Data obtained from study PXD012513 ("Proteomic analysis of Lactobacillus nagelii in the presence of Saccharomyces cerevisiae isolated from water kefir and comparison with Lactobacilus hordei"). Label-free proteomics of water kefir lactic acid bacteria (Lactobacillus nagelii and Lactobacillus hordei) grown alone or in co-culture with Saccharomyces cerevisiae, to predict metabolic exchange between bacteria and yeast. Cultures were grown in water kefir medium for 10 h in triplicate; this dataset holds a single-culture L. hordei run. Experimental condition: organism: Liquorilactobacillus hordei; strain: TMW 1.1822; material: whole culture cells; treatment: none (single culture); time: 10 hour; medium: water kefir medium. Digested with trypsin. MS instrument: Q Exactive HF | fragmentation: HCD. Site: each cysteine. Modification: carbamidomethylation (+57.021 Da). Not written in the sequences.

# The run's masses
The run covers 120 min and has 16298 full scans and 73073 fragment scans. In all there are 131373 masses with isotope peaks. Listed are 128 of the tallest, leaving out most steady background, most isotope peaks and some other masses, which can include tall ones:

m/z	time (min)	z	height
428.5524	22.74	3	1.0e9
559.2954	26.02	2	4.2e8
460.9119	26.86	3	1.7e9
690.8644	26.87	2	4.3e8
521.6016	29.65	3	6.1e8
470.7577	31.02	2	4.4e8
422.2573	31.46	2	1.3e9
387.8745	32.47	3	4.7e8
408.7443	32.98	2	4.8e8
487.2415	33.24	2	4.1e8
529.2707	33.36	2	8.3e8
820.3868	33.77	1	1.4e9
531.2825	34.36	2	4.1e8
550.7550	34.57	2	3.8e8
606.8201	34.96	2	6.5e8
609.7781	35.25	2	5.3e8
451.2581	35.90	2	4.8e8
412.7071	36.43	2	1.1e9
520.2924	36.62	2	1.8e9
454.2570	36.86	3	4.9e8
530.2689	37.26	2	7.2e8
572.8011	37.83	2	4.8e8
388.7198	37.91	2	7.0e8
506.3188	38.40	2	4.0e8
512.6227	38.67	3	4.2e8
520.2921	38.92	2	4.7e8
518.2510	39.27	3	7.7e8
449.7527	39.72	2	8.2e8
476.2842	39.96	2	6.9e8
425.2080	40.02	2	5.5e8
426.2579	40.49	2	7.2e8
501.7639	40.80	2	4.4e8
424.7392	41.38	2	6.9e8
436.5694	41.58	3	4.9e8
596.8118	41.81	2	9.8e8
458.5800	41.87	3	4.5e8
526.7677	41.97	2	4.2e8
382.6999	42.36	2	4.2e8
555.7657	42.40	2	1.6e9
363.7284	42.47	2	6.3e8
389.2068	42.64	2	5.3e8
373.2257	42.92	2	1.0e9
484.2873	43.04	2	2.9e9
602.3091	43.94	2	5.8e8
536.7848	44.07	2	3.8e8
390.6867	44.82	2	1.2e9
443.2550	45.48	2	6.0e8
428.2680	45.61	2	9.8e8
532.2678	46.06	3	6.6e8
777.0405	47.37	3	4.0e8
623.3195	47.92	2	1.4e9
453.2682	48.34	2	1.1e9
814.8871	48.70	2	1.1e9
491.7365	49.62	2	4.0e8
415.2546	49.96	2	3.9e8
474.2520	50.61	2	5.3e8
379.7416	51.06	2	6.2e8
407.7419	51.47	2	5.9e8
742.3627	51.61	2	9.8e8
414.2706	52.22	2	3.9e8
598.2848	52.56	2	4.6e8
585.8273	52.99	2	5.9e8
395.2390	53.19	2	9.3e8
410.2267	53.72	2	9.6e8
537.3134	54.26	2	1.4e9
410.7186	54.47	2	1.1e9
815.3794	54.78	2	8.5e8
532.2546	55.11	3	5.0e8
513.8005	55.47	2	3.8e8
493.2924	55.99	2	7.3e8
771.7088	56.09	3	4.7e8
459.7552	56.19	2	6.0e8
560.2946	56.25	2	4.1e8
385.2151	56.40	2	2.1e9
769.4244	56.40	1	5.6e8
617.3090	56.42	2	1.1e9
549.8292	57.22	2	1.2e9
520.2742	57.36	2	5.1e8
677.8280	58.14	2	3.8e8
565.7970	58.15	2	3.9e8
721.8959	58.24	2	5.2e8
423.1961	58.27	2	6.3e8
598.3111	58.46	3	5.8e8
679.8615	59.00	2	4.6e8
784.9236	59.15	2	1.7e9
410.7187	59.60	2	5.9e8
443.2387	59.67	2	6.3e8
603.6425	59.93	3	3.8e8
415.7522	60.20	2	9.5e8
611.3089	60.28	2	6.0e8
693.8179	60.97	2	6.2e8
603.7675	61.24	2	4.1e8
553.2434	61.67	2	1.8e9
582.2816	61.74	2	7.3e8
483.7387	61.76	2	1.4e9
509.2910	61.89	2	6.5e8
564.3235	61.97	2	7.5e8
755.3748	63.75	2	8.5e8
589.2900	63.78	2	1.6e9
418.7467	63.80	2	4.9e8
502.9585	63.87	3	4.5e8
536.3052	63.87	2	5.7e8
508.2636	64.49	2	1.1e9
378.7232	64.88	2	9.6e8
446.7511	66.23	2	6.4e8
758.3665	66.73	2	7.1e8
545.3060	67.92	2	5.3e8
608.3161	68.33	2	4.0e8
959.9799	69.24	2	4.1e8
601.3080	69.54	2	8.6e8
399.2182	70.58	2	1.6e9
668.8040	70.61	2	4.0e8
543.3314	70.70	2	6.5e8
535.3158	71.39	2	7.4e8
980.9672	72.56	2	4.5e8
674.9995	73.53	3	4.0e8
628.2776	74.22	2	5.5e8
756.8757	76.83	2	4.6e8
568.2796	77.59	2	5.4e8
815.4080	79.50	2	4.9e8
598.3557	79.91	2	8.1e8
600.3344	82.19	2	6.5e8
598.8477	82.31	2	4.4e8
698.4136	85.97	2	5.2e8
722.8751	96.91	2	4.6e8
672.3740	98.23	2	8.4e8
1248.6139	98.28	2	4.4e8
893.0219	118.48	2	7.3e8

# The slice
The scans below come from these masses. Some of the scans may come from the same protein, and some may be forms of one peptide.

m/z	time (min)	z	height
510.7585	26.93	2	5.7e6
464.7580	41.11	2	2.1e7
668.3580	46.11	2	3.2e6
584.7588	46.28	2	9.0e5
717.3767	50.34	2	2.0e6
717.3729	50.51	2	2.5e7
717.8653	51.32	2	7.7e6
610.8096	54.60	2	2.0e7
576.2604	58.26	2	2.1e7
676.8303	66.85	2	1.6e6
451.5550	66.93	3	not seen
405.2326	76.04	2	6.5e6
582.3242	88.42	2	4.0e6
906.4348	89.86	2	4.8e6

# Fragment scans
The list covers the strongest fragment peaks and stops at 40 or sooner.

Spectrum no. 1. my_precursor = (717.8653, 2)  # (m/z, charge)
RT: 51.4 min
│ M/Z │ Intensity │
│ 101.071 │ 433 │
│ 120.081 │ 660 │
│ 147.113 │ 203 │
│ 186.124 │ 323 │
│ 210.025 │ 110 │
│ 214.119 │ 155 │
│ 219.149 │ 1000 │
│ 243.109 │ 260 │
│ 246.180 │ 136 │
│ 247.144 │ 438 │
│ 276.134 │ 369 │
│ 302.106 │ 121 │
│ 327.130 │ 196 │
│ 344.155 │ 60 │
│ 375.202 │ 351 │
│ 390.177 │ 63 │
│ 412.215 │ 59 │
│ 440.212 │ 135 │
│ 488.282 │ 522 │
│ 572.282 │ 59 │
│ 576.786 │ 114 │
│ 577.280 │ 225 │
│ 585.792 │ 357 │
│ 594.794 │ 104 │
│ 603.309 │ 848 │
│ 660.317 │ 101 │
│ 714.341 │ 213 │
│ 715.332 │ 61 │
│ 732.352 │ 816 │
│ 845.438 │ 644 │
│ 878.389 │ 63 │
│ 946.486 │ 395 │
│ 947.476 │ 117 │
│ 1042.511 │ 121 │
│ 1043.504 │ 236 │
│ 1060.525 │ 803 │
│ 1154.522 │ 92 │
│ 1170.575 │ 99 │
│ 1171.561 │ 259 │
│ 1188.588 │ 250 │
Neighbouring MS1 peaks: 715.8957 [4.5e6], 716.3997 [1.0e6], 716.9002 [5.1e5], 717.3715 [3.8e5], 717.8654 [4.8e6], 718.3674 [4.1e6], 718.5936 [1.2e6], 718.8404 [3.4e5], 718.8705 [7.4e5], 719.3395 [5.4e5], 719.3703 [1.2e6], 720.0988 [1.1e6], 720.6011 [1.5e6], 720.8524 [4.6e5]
Peak annotations:
y1 +K	147.11
y2 +V	246.18
y5 +GGQ	488.28
y6 +N[Deamidated]	603.31
y7 +E	732.35
y8 +L	845.44
y9 +T	946.49
y10 +N	1060.53
y11 +Q	1188.59
y11++	594.79
b2 +VF	247.14
b3 +Q	375.20
y7-H2O	714.34
y7-NH3	715.33
y10-H2O	1042.51
y10-NH3	1043.50
y11-H2O	1170.58
y11-H2O++	585.79
b5-H2O	572.28
a2	219.15
int(QN)	243.11
int(FQ)	276.13
int(QNT)	344.16
int(FQN)	390.18
Q immonium	101.07
F immonium	120.08
Match: VFQNTLEN[Deamidated]GGQVK (prob. 99%)
From: Aspartate--tRNA ligase (aspS, A0A3S6QUK1, Liquorilactobacillus hordei)

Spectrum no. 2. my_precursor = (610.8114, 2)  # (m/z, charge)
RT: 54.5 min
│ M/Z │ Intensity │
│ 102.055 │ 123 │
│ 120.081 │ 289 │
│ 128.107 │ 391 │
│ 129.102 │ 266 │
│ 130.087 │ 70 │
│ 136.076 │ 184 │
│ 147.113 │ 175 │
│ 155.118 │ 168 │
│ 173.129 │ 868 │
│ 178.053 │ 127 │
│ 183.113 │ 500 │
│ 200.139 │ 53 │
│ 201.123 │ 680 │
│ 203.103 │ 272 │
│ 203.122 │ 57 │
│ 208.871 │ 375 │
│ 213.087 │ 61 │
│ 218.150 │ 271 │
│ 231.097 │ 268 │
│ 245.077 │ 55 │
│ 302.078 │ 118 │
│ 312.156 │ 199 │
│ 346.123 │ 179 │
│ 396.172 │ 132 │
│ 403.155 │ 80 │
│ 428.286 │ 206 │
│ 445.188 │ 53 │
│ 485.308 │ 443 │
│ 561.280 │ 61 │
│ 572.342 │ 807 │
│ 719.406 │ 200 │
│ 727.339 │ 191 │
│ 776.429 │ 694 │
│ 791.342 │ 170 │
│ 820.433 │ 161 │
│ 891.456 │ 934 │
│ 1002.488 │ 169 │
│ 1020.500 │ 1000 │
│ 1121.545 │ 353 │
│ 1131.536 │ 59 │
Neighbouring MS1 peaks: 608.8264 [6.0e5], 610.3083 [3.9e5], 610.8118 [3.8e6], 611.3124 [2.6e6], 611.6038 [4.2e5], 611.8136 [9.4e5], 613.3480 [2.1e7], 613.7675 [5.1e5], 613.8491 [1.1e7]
Peak annotations:
y1 +K	147.11
y2 +A	218.15
y4 +PI	428.29
y5 +G	485.31
y6 +S	572.34
y7 +F	719.41
y8 +G	776.43
y9 +D	891.46
y10 +E	1020.50
y11 +T	1121.55
y11++	561.28
b2 +VT	201.12
b4 +ED	445.19
y1-H2O	129.10
y1-NH3	130.09
y2-H2O	200.14
y10-H2O	1002.49
b2-H2O	183.11
b3-H2O	312.16
a2	173.13
int(TE-CO)	203.10
int(TE-H2O)	213.09
int(TE)	231.10
int(ED)	245.08
int(TED)	346.12
E immonium	102.06
F immonium	120.08
Match: VTEDGFSGPIAK (prob. 99%)
From: Aspartate--tRNA ligase (aspS, A0A3S6QUK1, Liquorilactobacillus hordei)

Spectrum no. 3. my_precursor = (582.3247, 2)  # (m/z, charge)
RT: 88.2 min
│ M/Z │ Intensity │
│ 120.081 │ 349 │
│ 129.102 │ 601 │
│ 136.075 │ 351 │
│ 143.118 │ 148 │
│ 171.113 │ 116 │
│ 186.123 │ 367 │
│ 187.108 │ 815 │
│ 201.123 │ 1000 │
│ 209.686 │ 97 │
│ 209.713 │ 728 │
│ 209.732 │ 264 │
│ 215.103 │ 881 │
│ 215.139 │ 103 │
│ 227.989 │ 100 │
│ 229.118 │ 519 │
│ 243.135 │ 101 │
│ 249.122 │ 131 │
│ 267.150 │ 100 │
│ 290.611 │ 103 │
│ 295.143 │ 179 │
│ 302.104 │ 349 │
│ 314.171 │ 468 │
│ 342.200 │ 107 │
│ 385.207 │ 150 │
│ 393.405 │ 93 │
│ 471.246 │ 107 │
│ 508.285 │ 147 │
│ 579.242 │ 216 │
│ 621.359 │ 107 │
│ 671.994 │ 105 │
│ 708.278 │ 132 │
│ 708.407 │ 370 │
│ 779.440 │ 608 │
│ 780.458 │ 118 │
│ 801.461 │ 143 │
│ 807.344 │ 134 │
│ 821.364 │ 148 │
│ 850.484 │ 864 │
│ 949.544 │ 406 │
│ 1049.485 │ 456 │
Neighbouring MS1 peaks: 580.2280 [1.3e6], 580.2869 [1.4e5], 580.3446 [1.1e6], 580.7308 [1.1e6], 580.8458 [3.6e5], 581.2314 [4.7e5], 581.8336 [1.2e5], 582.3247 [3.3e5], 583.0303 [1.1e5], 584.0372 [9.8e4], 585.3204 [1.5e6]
Peak annotations:
y4	508.29
y6 +SL	708.41
y7 +A	779.44
y8 +A	850.48
y9 +V	949.54
b2 +DV	215.10
b3 +V	314.17
b4 +A	385.21
a2	187.11
int(VA-CO)	143.12
int(VA)	171.11
int(SL)	201.12
Y immonium	136.08
Match: DVVAASLGYLR (prob. 99%)
From: Aspartate--tRNA ligase (aspS, A0A3S6QUK1, Liquorilactobacillus hordei)

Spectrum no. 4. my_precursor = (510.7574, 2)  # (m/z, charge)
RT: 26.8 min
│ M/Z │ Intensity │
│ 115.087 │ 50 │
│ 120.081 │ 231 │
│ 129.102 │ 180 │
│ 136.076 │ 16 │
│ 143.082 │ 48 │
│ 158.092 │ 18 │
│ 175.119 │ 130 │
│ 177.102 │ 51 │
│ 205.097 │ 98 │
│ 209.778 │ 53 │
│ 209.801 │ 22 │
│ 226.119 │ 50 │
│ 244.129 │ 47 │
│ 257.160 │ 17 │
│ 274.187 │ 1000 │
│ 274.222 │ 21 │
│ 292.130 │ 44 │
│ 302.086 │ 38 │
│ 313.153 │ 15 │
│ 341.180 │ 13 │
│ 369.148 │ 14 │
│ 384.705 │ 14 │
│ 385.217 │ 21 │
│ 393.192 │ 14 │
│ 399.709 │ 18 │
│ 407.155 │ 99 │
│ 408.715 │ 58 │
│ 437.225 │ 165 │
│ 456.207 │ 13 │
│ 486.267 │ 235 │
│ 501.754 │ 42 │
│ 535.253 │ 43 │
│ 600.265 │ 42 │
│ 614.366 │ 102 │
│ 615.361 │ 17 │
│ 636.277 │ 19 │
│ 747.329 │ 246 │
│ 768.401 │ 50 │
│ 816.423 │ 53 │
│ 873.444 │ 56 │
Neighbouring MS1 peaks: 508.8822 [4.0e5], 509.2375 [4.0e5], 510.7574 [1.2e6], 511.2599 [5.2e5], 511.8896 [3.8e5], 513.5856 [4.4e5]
Peak annotations:
y1 +R	175.12
y2 +V	274.19
y4 +PD	486.27
y5 +K	614.37
y7 +SD	816.42
y7++	408.72
y8 +G	873.44
y8++	437.23
b2 +FG	205.10
b3 +S	292.13
b4 +D	407.16
b5 +K	535.25
b7 +PD	747.33
y1-NH3	158.09
y2-NH3	257.16
y7-H2O++	399.71
a2	177.10
parent-H2O++	501.75
int(DK)	244.13
int(DKP)	341.18
int(DKPD)	456.21
F immonium	120.08
Match: FGSDKPDVR (prob. 99%)
From: Aspartate--tRNA ligase (aspS, A0A3S6QUK1, Liquorilactobacillus hordei)

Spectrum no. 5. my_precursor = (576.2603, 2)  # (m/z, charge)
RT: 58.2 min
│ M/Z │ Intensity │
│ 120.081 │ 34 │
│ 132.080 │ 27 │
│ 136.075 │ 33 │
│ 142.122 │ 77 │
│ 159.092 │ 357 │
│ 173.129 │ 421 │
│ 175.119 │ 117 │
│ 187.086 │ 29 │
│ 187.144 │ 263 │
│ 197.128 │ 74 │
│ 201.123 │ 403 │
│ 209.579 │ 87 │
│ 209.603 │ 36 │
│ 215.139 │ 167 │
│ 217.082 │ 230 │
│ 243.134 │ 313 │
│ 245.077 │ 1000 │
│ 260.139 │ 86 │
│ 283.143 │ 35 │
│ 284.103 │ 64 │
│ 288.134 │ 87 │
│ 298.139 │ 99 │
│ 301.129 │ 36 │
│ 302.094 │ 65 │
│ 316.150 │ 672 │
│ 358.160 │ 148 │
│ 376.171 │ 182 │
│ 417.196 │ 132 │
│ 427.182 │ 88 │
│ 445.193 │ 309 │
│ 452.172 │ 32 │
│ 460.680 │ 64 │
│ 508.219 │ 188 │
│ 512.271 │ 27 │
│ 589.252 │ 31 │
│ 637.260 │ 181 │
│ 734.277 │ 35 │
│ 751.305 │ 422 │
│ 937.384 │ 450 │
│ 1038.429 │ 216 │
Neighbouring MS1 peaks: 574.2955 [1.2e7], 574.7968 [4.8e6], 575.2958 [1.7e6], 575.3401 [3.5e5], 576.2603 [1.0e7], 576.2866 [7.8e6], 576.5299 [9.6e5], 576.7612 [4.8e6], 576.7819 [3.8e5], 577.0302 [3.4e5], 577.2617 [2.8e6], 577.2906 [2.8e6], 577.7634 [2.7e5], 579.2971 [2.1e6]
Peak annotations:
y1 +R	175.12
y4 +SMD	508.22
y5 +E	637.26
y6 +N	751.31
y7 +W	937.38
y8 +T	1038.43
b2 +IT	215.14
y6-NH3	734.28
y7-NH3++	460.68
b2-H2O	197.13
a2	187.14
W immonium	159.09
Match: ITWNESMDR (prob. 99%)
From: Aspartate--tRNA ligase (aspS, A0A3S6QUK1, Liquorilactobacillus hordei)

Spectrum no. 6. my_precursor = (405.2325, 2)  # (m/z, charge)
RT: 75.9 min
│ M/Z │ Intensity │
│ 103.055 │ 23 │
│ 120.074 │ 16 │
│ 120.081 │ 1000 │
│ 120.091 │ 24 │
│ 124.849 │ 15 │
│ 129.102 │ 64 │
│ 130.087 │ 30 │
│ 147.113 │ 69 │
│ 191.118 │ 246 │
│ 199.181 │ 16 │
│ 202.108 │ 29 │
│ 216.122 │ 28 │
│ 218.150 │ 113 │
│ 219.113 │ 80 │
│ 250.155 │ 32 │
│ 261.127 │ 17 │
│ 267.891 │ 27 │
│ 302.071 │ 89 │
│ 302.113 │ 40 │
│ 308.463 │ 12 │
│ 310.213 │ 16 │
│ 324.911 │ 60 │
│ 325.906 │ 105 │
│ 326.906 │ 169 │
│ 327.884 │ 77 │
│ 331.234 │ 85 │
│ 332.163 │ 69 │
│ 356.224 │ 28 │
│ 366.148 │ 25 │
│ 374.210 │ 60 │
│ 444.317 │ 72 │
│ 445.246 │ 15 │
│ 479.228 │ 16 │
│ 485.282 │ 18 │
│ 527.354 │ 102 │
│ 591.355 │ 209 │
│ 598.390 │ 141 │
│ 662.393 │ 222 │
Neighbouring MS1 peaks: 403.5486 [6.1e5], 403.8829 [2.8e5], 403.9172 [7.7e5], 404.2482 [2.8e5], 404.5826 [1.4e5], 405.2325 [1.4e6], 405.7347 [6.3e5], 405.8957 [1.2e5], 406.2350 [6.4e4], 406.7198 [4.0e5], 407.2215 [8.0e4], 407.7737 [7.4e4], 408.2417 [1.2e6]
Peak annotations:
y1 +K	147.11
y2 +A	218.15
y3 +L	331.23
y4 +L	444.32
y5 +M[Oxidation]	591.36
y6 +A	662.39
b2 +FA	219.11
b3 +M[Oxidation]	366.15
b4 +L	479.23
y1-H2O	129.10
y1-NH3	130.09
y5-CH4SO	527.35
y6-CH4SO	598.39
a2	191.12
int(M[Oxidation]L)	261.13
int(AM[Oxidation]L)	332.16
int(M[Oxidation]LL)	374.21
int(AM[Oxidation]LL)	445.25
F immonium	120.08
Match: FAM[Oxidation]LLAK (prob. 99%)
From: Aspartate--tRNA ligase (aspS, A0A3S6QUK1, Liquorilactobacillus hordei)

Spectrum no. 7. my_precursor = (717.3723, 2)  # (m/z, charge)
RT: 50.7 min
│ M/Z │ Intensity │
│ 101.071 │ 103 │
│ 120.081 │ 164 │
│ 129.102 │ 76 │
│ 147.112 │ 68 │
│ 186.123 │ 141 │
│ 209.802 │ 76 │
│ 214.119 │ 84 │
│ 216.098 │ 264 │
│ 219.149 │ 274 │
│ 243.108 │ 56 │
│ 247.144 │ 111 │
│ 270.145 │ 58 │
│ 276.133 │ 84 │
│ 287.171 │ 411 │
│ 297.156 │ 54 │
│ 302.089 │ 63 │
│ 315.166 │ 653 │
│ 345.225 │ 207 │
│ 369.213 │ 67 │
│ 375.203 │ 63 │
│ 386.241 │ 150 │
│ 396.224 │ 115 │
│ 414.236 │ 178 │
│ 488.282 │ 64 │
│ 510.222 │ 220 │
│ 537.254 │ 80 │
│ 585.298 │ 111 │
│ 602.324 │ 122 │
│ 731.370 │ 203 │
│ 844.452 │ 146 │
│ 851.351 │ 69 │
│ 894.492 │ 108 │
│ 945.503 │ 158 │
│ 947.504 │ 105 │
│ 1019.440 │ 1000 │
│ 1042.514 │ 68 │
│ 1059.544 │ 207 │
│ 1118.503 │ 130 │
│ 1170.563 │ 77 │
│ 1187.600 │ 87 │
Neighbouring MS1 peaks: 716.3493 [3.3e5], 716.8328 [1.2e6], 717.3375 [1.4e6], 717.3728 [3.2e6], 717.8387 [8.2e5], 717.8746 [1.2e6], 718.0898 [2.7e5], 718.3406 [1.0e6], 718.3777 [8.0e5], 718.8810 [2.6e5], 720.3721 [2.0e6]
Against scan 1, the neutral mass is about 0.99 Da lighter. The peaks in common include that scan's b2, b3, y1 and y5. Shifted by that mass: scan 1's y6 to 602.32, y7 to 731.37, y8 to 844.45, y9 to 945.50, y10 to 1059.54.
Peak annotations:
y1 +K	147.11
y5	488.28
y6 +N	602.32
y7 +E	731.37
y8 +L	844.45
y9 +T	945.50
y10 +N	1059.54
y11 +Q	1187.60
b2 +VF	247.14
b3 +Q	375.20
y1-H2O	129.10
y4-NH3	414.24
y6-NH3	585.30
b11-H2O	1170.56
a2	219.15
int(GGQ)	243.11
Q immonium	101.07
F immonium	120.08
Match: VFQNTLENGGQVK (prob. 99%)
From: Aspartate--tRNA ligase (aspS, A0A3S6QUK1, Liquorilactobacillus hordei)

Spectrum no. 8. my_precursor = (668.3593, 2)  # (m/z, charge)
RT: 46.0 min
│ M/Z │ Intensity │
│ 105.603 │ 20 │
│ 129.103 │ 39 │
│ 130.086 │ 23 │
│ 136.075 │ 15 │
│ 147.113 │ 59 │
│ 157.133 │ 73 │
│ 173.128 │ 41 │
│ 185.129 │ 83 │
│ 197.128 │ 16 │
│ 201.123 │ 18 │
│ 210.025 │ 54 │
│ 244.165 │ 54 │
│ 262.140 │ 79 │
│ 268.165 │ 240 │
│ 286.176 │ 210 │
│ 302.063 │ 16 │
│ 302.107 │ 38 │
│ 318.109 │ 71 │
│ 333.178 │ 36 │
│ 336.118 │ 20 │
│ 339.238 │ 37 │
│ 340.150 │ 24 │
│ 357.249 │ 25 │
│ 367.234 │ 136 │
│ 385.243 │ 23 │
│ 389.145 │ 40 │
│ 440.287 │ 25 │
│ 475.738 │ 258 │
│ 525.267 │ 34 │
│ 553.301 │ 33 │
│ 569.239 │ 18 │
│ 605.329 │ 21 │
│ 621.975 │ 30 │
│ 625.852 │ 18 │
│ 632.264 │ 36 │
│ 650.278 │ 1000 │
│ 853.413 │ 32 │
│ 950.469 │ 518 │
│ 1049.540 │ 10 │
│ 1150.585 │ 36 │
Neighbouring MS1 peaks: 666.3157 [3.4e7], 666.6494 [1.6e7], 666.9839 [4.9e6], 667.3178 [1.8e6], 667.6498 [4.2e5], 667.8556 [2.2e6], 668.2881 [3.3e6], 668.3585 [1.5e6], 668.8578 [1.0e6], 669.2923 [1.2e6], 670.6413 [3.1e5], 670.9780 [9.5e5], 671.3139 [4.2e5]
Peak annotations:
y4	553.30
y8	853.41
y9 +P	950.47
y9++	475.74
y10 +V	1049.54
y10++	525.27
y11 +T	1150.59
b2 +AI	185.13
b3 +T	286.18
b4 +V	385.24
b3-H2O	268.17
b4-H2O	367.23
a2	157.13
a4	357.25
int(TV-CO)	173.13
int(VP)	197.13
int(TV)	201.12
Y immonium	136.08
Match: AITVPGGADKYSR picked at isotope +1 (prob. 90%)
From: Aspartate--tRNA ligase (aspS, A0A3S6QUK1, Liquorilactobacillus hordei)

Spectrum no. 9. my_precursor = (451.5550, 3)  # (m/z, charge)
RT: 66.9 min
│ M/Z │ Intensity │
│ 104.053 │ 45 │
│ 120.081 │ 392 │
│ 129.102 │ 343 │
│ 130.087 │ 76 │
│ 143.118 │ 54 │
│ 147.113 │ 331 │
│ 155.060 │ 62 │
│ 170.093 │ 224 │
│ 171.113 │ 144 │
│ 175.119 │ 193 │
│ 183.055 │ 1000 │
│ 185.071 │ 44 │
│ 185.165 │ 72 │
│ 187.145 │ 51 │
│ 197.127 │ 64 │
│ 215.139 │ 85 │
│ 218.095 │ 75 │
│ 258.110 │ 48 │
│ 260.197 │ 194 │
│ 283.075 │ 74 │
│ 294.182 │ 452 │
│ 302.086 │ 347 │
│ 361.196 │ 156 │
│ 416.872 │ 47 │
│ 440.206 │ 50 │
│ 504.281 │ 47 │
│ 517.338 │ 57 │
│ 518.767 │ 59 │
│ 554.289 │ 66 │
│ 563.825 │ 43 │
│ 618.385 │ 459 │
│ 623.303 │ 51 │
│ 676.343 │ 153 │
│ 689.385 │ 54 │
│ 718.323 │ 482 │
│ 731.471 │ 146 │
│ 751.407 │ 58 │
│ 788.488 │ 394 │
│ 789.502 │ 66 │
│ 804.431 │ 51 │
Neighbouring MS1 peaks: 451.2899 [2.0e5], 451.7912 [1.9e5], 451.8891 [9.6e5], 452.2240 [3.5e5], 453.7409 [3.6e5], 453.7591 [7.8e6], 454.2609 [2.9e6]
Peak annotations:
y1 +K	147.11
y2 +F	294.18
y5 +DVD	623.30
y6 +K	751.41
y9++ +DAV	518.77
y10++ +A	554.29
y1-H2O	129.10
y1-NH3	130.09
a2	218.10
int(ADA)	258.11
M immonium	104.05
F immonium	120.08
Match: NMADAVKDVDFK (prob. 99%)
From: Aspartate--tRNA ligase (aspS, A0A3S6QUK1, Liquorilactobacillus hordei)
Looks chimeric with: LGITSAVIK, 2+, precursor 451.29. Ions: b2 171.11, y2 260.20, y5 517.34, y6 618.39, y7 731.47, y8 788.49

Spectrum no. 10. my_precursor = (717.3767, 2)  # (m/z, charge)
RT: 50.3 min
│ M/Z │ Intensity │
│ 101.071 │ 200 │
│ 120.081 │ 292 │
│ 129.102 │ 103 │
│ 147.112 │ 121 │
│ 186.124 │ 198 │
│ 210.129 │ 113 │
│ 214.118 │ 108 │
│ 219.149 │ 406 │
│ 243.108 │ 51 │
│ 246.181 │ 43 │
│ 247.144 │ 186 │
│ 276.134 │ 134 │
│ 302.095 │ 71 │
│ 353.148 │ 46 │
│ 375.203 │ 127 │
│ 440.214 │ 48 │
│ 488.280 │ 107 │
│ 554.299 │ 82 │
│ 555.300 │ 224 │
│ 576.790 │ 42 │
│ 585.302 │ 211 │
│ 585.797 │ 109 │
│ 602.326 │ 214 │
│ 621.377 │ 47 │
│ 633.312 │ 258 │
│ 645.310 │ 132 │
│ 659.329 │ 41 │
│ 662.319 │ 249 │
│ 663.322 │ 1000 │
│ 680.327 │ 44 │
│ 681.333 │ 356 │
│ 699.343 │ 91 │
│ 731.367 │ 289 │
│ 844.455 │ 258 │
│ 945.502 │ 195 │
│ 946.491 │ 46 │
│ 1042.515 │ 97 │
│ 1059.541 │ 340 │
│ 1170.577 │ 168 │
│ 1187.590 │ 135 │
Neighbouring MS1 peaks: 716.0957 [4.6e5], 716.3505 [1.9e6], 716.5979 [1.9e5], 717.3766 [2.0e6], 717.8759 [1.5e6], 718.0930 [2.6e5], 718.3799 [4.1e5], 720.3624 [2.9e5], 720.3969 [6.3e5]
The same precursor as scan 7 and at about the same time. The peaks in common include scan 7's y1, y5, y6, y7, y8, y9, y10 and y11.
Peak annotations:
y1 +K	147.11
y2 +V	246.18
y5 +GGQ	488.28
y6 +N	602.33
y7 +E	731.37
y8 +L	844.46
y9 +T	945.50
y10 +N	1059.54
y11 +Q	1187.59
b2 +VF	247.14
b3 +Q	375.20
y1-H2O	129.10
y6-NH3	585.30
y11-NH3++	585.80
y12-NH3++	659.33
a2	219.15
int(QN)	243.11
int(FQ)	276.13
Q immonium	101.07
F immonium	120.08
Match: VFQNTLENGGQVK (prob. 90%)
From: Aspartate--tRNA ligase (aspS, A0A3S6QUK1, Liquorilactobacillus hordei)

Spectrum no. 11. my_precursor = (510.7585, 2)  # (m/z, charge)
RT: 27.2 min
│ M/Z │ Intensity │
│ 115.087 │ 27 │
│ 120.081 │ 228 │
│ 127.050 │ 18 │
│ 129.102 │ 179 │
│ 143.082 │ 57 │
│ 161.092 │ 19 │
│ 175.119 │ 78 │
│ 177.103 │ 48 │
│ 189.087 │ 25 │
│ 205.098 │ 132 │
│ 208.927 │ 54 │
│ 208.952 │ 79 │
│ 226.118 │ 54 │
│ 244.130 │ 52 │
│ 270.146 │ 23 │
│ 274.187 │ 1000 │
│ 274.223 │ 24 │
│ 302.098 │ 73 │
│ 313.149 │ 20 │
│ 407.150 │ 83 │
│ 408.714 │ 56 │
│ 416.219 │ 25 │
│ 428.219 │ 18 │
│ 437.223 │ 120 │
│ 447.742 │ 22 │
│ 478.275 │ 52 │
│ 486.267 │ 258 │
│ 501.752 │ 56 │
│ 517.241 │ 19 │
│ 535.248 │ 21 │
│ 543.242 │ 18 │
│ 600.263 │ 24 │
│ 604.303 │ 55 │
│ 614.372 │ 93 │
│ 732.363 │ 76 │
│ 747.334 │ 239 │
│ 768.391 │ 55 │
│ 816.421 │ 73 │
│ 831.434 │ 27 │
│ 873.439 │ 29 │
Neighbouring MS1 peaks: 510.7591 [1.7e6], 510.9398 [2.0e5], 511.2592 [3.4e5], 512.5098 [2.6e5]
Same precursor as scan 4 and at about the same time. Recurring here: scan 4's y1, y2, y4, y5, y7, y7++, y8 and y8++.
Peak annotations:
y1 +R	175.12
y2 +V	274.19
y4 +PD	486.27
y5 +K	614.37
y7 +SD	816.42
y7++	408.71
y8 +G	873.44
y8++	437.22
b2 +FG	205.10
b4 +SD	407.15
b5 +K	535.25
b7 +PD	747.33
y8-H2O++	428.22
b5-H2O	517.24
a2	177.10
parent-H2O++	501.75
int(DK)	244.13
F immonium	120.08
Match: FGSDKPDVR (prob. 99%)
From: Aspartate--tRNA ligase (aspS, A0A3S6QUK1, Liquorilactobacillus hordei)

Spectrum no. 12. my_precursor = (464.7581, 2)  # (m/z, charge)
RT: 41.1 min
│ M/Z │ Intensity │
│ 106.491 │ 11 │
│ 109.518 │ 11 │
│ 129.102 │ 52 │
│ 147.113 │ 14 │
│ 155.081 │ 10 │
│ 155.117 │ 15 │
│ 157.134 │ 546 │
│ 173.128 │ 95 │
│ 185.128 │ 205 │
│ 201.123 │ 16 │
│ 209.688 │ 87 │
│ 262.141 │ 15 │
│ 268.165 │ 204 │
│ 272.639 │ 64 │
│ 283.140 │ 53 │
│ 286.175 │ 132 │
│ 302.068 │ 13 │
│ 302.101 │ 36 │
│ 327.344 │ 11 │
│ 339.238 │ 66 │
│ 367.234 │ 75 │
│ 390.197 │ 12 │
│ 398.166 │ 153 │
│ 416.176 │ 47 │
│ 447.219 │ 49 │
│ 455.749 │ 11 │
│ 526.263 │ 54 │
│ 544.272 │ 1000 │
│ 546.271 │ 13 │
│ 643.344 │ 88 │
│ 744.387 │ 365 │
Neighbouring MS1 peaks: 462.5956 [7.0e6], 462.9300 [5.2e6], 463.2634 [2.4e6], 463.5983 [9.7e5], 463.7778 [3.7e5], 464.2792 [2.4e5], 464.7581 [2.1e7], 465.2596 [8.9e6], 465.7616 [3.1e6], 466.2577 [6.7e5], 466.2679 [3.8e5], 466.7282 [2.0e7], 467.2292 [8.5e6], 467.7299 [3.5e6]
Peak annotations:
y1 +K	147.11
y2 +D	262.14
y4 +GA	390.20
y5 +G	447.22
y6 +P	544.27
y6++	272.64
y7 +V	643.34
y8 +T	744.39
b2 +AI	185.13
b3 +T	286.18
y1-H2O	129.10
y6-H2O	526.26
b3-H2O	268.17
b4-H2O	367.23
a2	157.13
parent-H2O++	455.75
int(PG)	155.08
int(TV-CO)	173.13
int(TV)	201.12
int(PGGA)	283.14
int(PGGAD)	398.17
Match: AITVPGGADK (prob. 99%)
From: Aspartate--tRNA ligase (aspS, A0A3S6QUK1, Liquorilactobacillus hordei)

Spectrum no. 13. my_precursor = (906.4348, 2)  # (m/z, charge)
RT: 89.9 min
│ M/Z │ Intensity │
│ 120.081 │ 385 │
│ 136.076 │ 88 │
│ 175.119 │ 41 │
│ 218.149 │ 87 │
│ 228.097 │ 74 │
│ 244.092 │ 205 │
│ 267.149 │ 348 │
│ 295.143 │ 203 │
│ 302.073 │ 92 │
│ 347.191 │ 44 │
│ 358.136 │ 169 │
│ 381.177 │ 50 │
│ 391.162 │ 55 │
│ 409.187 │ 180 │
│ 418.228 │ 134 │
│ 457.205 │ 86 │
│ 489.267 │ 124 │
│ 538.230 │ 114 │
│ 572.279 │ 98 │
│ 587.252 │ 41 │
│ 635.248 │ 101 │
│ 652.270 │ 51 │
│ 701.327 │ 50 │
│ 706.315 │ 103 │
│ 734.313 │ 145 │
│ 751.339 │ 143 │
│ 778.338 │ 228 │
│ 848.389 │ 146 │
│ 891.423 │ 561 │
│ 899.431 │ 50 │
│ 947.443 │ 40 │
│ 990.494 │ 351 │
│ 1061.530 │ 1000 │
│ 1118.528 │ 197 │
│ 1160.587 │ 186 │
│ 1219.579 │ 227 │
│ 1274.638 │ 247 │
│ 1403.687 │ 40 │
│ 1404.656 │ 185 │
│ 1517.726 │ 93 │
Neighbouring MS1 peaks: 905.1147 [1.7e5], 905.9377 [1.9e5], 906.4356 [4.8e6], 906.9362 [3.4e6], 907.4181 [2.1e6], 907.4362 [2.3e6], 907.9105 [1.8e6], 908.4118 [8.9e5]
Peak annotations:
y2 +AK	218.15
y3 +E	347.19
y4 +A	418.23
y5 +A	489.27
y7 +CE	778.34
y8 +L	891.42
y9 +V	990.49
y10 +A	1061.53
y11 +V	1160.59
y12 +N	1274.64
y13 +E	1403.69
y14 +N	1517.73
b2 +FF	295.14
b3 +N	409.19
b4 +E	538.23
b5 +N	652.27
b6 +V	751.34
b5-NH3	635.25
b6-NH3	734.31
a2	267.15
int(NE)	244.09
int(NEN)	358.14
int(FNE)	391.16
int(NENV)	457.21
F immonium	120.08
Match: FFNENVAVLCEAAEAK (prob. 99%)
From: Aspartate--tRNA ligase (aspS, A0A3S6QUK1, Liquorilactobacillus hordei)

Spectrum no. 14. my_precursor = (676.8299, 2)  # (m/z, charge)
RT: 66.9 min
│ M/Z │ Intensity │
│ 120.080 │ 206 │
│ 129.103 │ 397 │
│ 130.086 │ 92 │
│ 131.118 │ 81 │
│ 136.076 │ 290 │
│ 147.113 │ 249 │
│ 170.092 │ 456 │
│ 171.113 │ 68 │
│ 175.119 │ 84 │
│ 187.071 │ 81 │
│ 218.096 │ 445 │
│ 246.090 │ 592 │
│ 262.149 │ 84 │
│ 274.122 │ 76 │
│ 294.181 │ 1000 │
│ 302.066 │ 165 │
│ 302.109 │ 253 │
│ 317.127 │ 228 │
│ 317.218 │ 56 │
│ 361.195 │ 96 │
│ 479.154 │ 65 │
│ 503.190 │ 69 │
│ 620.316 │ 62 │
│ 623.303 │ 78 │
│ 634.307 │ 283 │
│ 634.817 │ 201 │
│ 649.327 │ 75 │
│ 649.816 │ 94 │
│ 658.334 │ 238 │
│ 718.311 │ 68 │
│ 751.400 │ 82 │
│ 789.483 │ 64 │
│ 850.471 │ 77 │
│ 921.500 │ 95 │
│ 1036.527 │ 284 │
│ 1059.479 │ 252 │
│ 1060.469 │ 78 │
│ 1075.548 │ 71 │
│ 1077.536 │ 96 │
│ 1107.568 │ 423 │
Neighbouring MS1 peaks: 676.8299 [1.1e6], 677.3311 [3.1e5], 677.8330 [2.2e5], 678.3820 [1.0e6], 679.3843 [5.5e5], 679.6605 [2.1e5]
The same neutral mass as scan 9, in a different charge state and at about the same time. Shared peaks include that scan's y1, y2, y5 and y6.
Peak annotations:
y1 +K	147.11
y2 +F	294.18
y5 +DVD	623.30
y6 +K	751.40
y7 +V	850.47
y8 +A	921.50
y9 +D	1036.53
y10 +A	1107.57
b2 +NM	246.09
b3 +A	317.13
b5 +DA	503.19
b10	1059.48
y1-H2O	129.10
y1-NH3	130.09
a2	218.10
int(AV)	171.11
int(AD)	187.07
F immonium	120.08
Match: NMADAVKDVDFK (prob. 99%)
From: Aspartate--tRNA ligase (aspS, A0A3S6QUK1, Liquorilactobacillus hordei)

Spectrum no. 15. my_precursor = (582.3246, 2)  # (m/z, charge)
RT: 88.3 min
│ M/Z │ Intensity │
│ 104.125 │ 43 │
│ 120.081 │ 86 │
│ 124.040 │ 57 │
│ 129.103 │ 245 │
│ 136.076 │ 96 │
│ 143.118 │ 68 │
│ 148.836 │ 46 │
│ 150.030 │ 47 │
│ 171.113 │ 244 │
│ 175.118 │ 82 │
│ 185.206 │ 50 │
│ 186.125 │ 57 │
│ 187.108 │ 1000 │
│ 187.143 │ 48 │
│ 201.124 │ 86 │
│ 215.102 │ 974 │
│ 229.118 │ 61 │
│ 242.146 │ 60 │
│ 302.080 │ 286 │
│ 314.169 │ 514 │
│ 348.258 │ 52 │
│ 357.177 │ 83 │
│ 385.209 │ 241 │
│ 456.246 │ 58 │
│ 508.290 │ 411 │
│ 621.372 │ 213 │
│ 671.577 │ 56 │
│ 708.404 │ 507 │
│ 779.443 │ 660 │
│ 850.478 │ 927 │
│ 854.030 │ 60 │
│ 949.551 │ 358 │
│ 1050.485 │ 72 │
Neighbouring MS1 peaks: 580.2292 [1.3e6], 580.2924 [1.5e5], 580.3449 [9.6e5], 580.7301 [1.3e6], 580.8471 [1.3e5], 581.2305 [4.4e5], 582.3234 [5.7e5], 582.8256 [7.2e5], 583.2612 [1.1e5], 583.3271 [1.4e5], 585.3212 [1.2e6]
Same precursor as scan 3 and at about the same time. Shared peaks include that scan's b2, b3, b4, y4, y6, y7, y8 and y9.
Peak annotations:
y1 +R	175.12
y4 +GYL	508.29
y5 +L	621.37
y6 +S	708.40
y7 +A	779.44
y8 +A	850.48
y9 +V	949.55
b2 +DV	215.10
b3 +V	314.17
b4 +A	385.21
b5 +A	456.25
a2	187.11
int(VA-CO)	143.12
int(VA)	171.11
int(SL)	201.12
Y immonium	136.08
Match: DVVAASLGYLR (prob. 99%)
From: Aspartate--tRNA ligase (aspS, A0A3S6QUK1, Liquorilactobacillus hordei)

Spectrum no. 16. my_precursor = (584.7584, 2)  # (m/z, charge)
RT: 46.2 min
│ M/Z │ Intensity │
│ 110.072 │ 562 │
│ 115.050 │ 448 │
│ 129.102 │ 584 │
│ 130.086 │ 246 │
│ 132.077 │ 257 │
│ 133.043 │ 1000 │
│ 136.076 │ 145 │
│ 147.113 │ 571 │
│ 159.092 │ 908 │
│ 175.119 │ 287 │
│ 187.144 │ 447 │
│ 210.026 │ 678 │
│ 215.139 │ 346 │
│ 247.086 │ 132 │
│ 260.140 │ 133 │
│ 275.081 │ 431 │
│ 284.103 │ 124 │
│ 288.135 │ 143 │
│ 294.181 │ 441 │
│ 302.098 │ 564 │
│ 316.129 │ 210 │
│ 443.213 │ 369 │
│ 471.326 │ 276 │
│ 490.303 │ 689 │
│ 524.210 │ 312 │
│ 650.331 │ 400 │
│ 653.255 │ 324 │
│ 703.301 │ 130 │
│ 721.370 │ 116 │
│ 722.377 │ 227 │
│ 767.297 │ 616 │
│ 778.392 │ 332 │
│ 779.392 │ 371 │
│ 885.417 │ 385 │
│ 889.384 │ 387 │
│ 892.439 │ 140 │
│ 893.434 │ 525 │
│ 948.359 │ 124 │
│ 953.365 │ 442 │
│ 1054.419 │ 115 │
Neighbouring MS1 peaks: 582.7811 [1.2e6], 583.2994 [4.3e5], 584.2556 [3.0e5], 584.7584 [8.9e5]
Peak annotations:
y1 +R	175.12
y4 +SM[Oxidation]D	524.21
y5 +E	653.26
y6 +N	767.30
y7 +W	953.37
y8 +T	1054.42
b2 +IT	215.14
y6-CH4SO	703.30
a2	187.14
W immonium	159.09
Match: ITWNESM[Oxidation]DR picked at isotope +1 (prob. 99%)
From: Aspartate--tRNA ligase (aspS, A0A3S6QUK1, Liquorilactobacillus hordei)

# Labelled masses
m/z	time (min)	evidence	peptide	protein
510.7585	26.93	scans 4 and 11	FGSDKPDVR	aspS
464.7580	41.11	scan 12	AITVPGGADK	aspS
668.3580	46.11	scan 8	AITVPGGADKYSR picked at isotope +1	aspS
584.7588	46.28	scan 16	ITWNESM[Oxidation]DR picked at isotope +1	aspS
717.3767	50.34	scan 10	VFQNTLENGGQVK	aspS
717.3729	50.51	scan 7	VFQNTLENGGQVK	aspS
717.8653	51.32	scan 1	VFQNTLEN[Deamidated]GGQVK	aspS
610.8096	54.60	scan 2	VTEDGFSGPIAK	aspS
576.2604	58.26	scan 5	ITWNESMDR	aspS
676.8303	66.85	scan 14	NMADAVKDVDFK	aspS
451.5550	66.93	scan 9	NMADAVKDVDFK	aspS
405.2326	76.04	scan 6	FAM[Oxidation]LLAK	aspS
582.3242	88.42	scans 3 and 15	DVVAASLGYLR	aspS
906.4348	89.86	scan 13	FFNENVAVLCEAAEAK	aspS

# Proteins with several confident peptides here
- Scans 1, 2, 3, 4, 5, 6, 7, 8, 9, 10, 11, 12, 13, 14, 15 and 16: 10 peptides of Aspartate--tRNA ligase (aspS, A0A3S6QUK1, Liquorilactobacillus hordei). These scans cover residues 275-292, 299-336, 359-386, 399-409 and 538-544 of its 586 residues.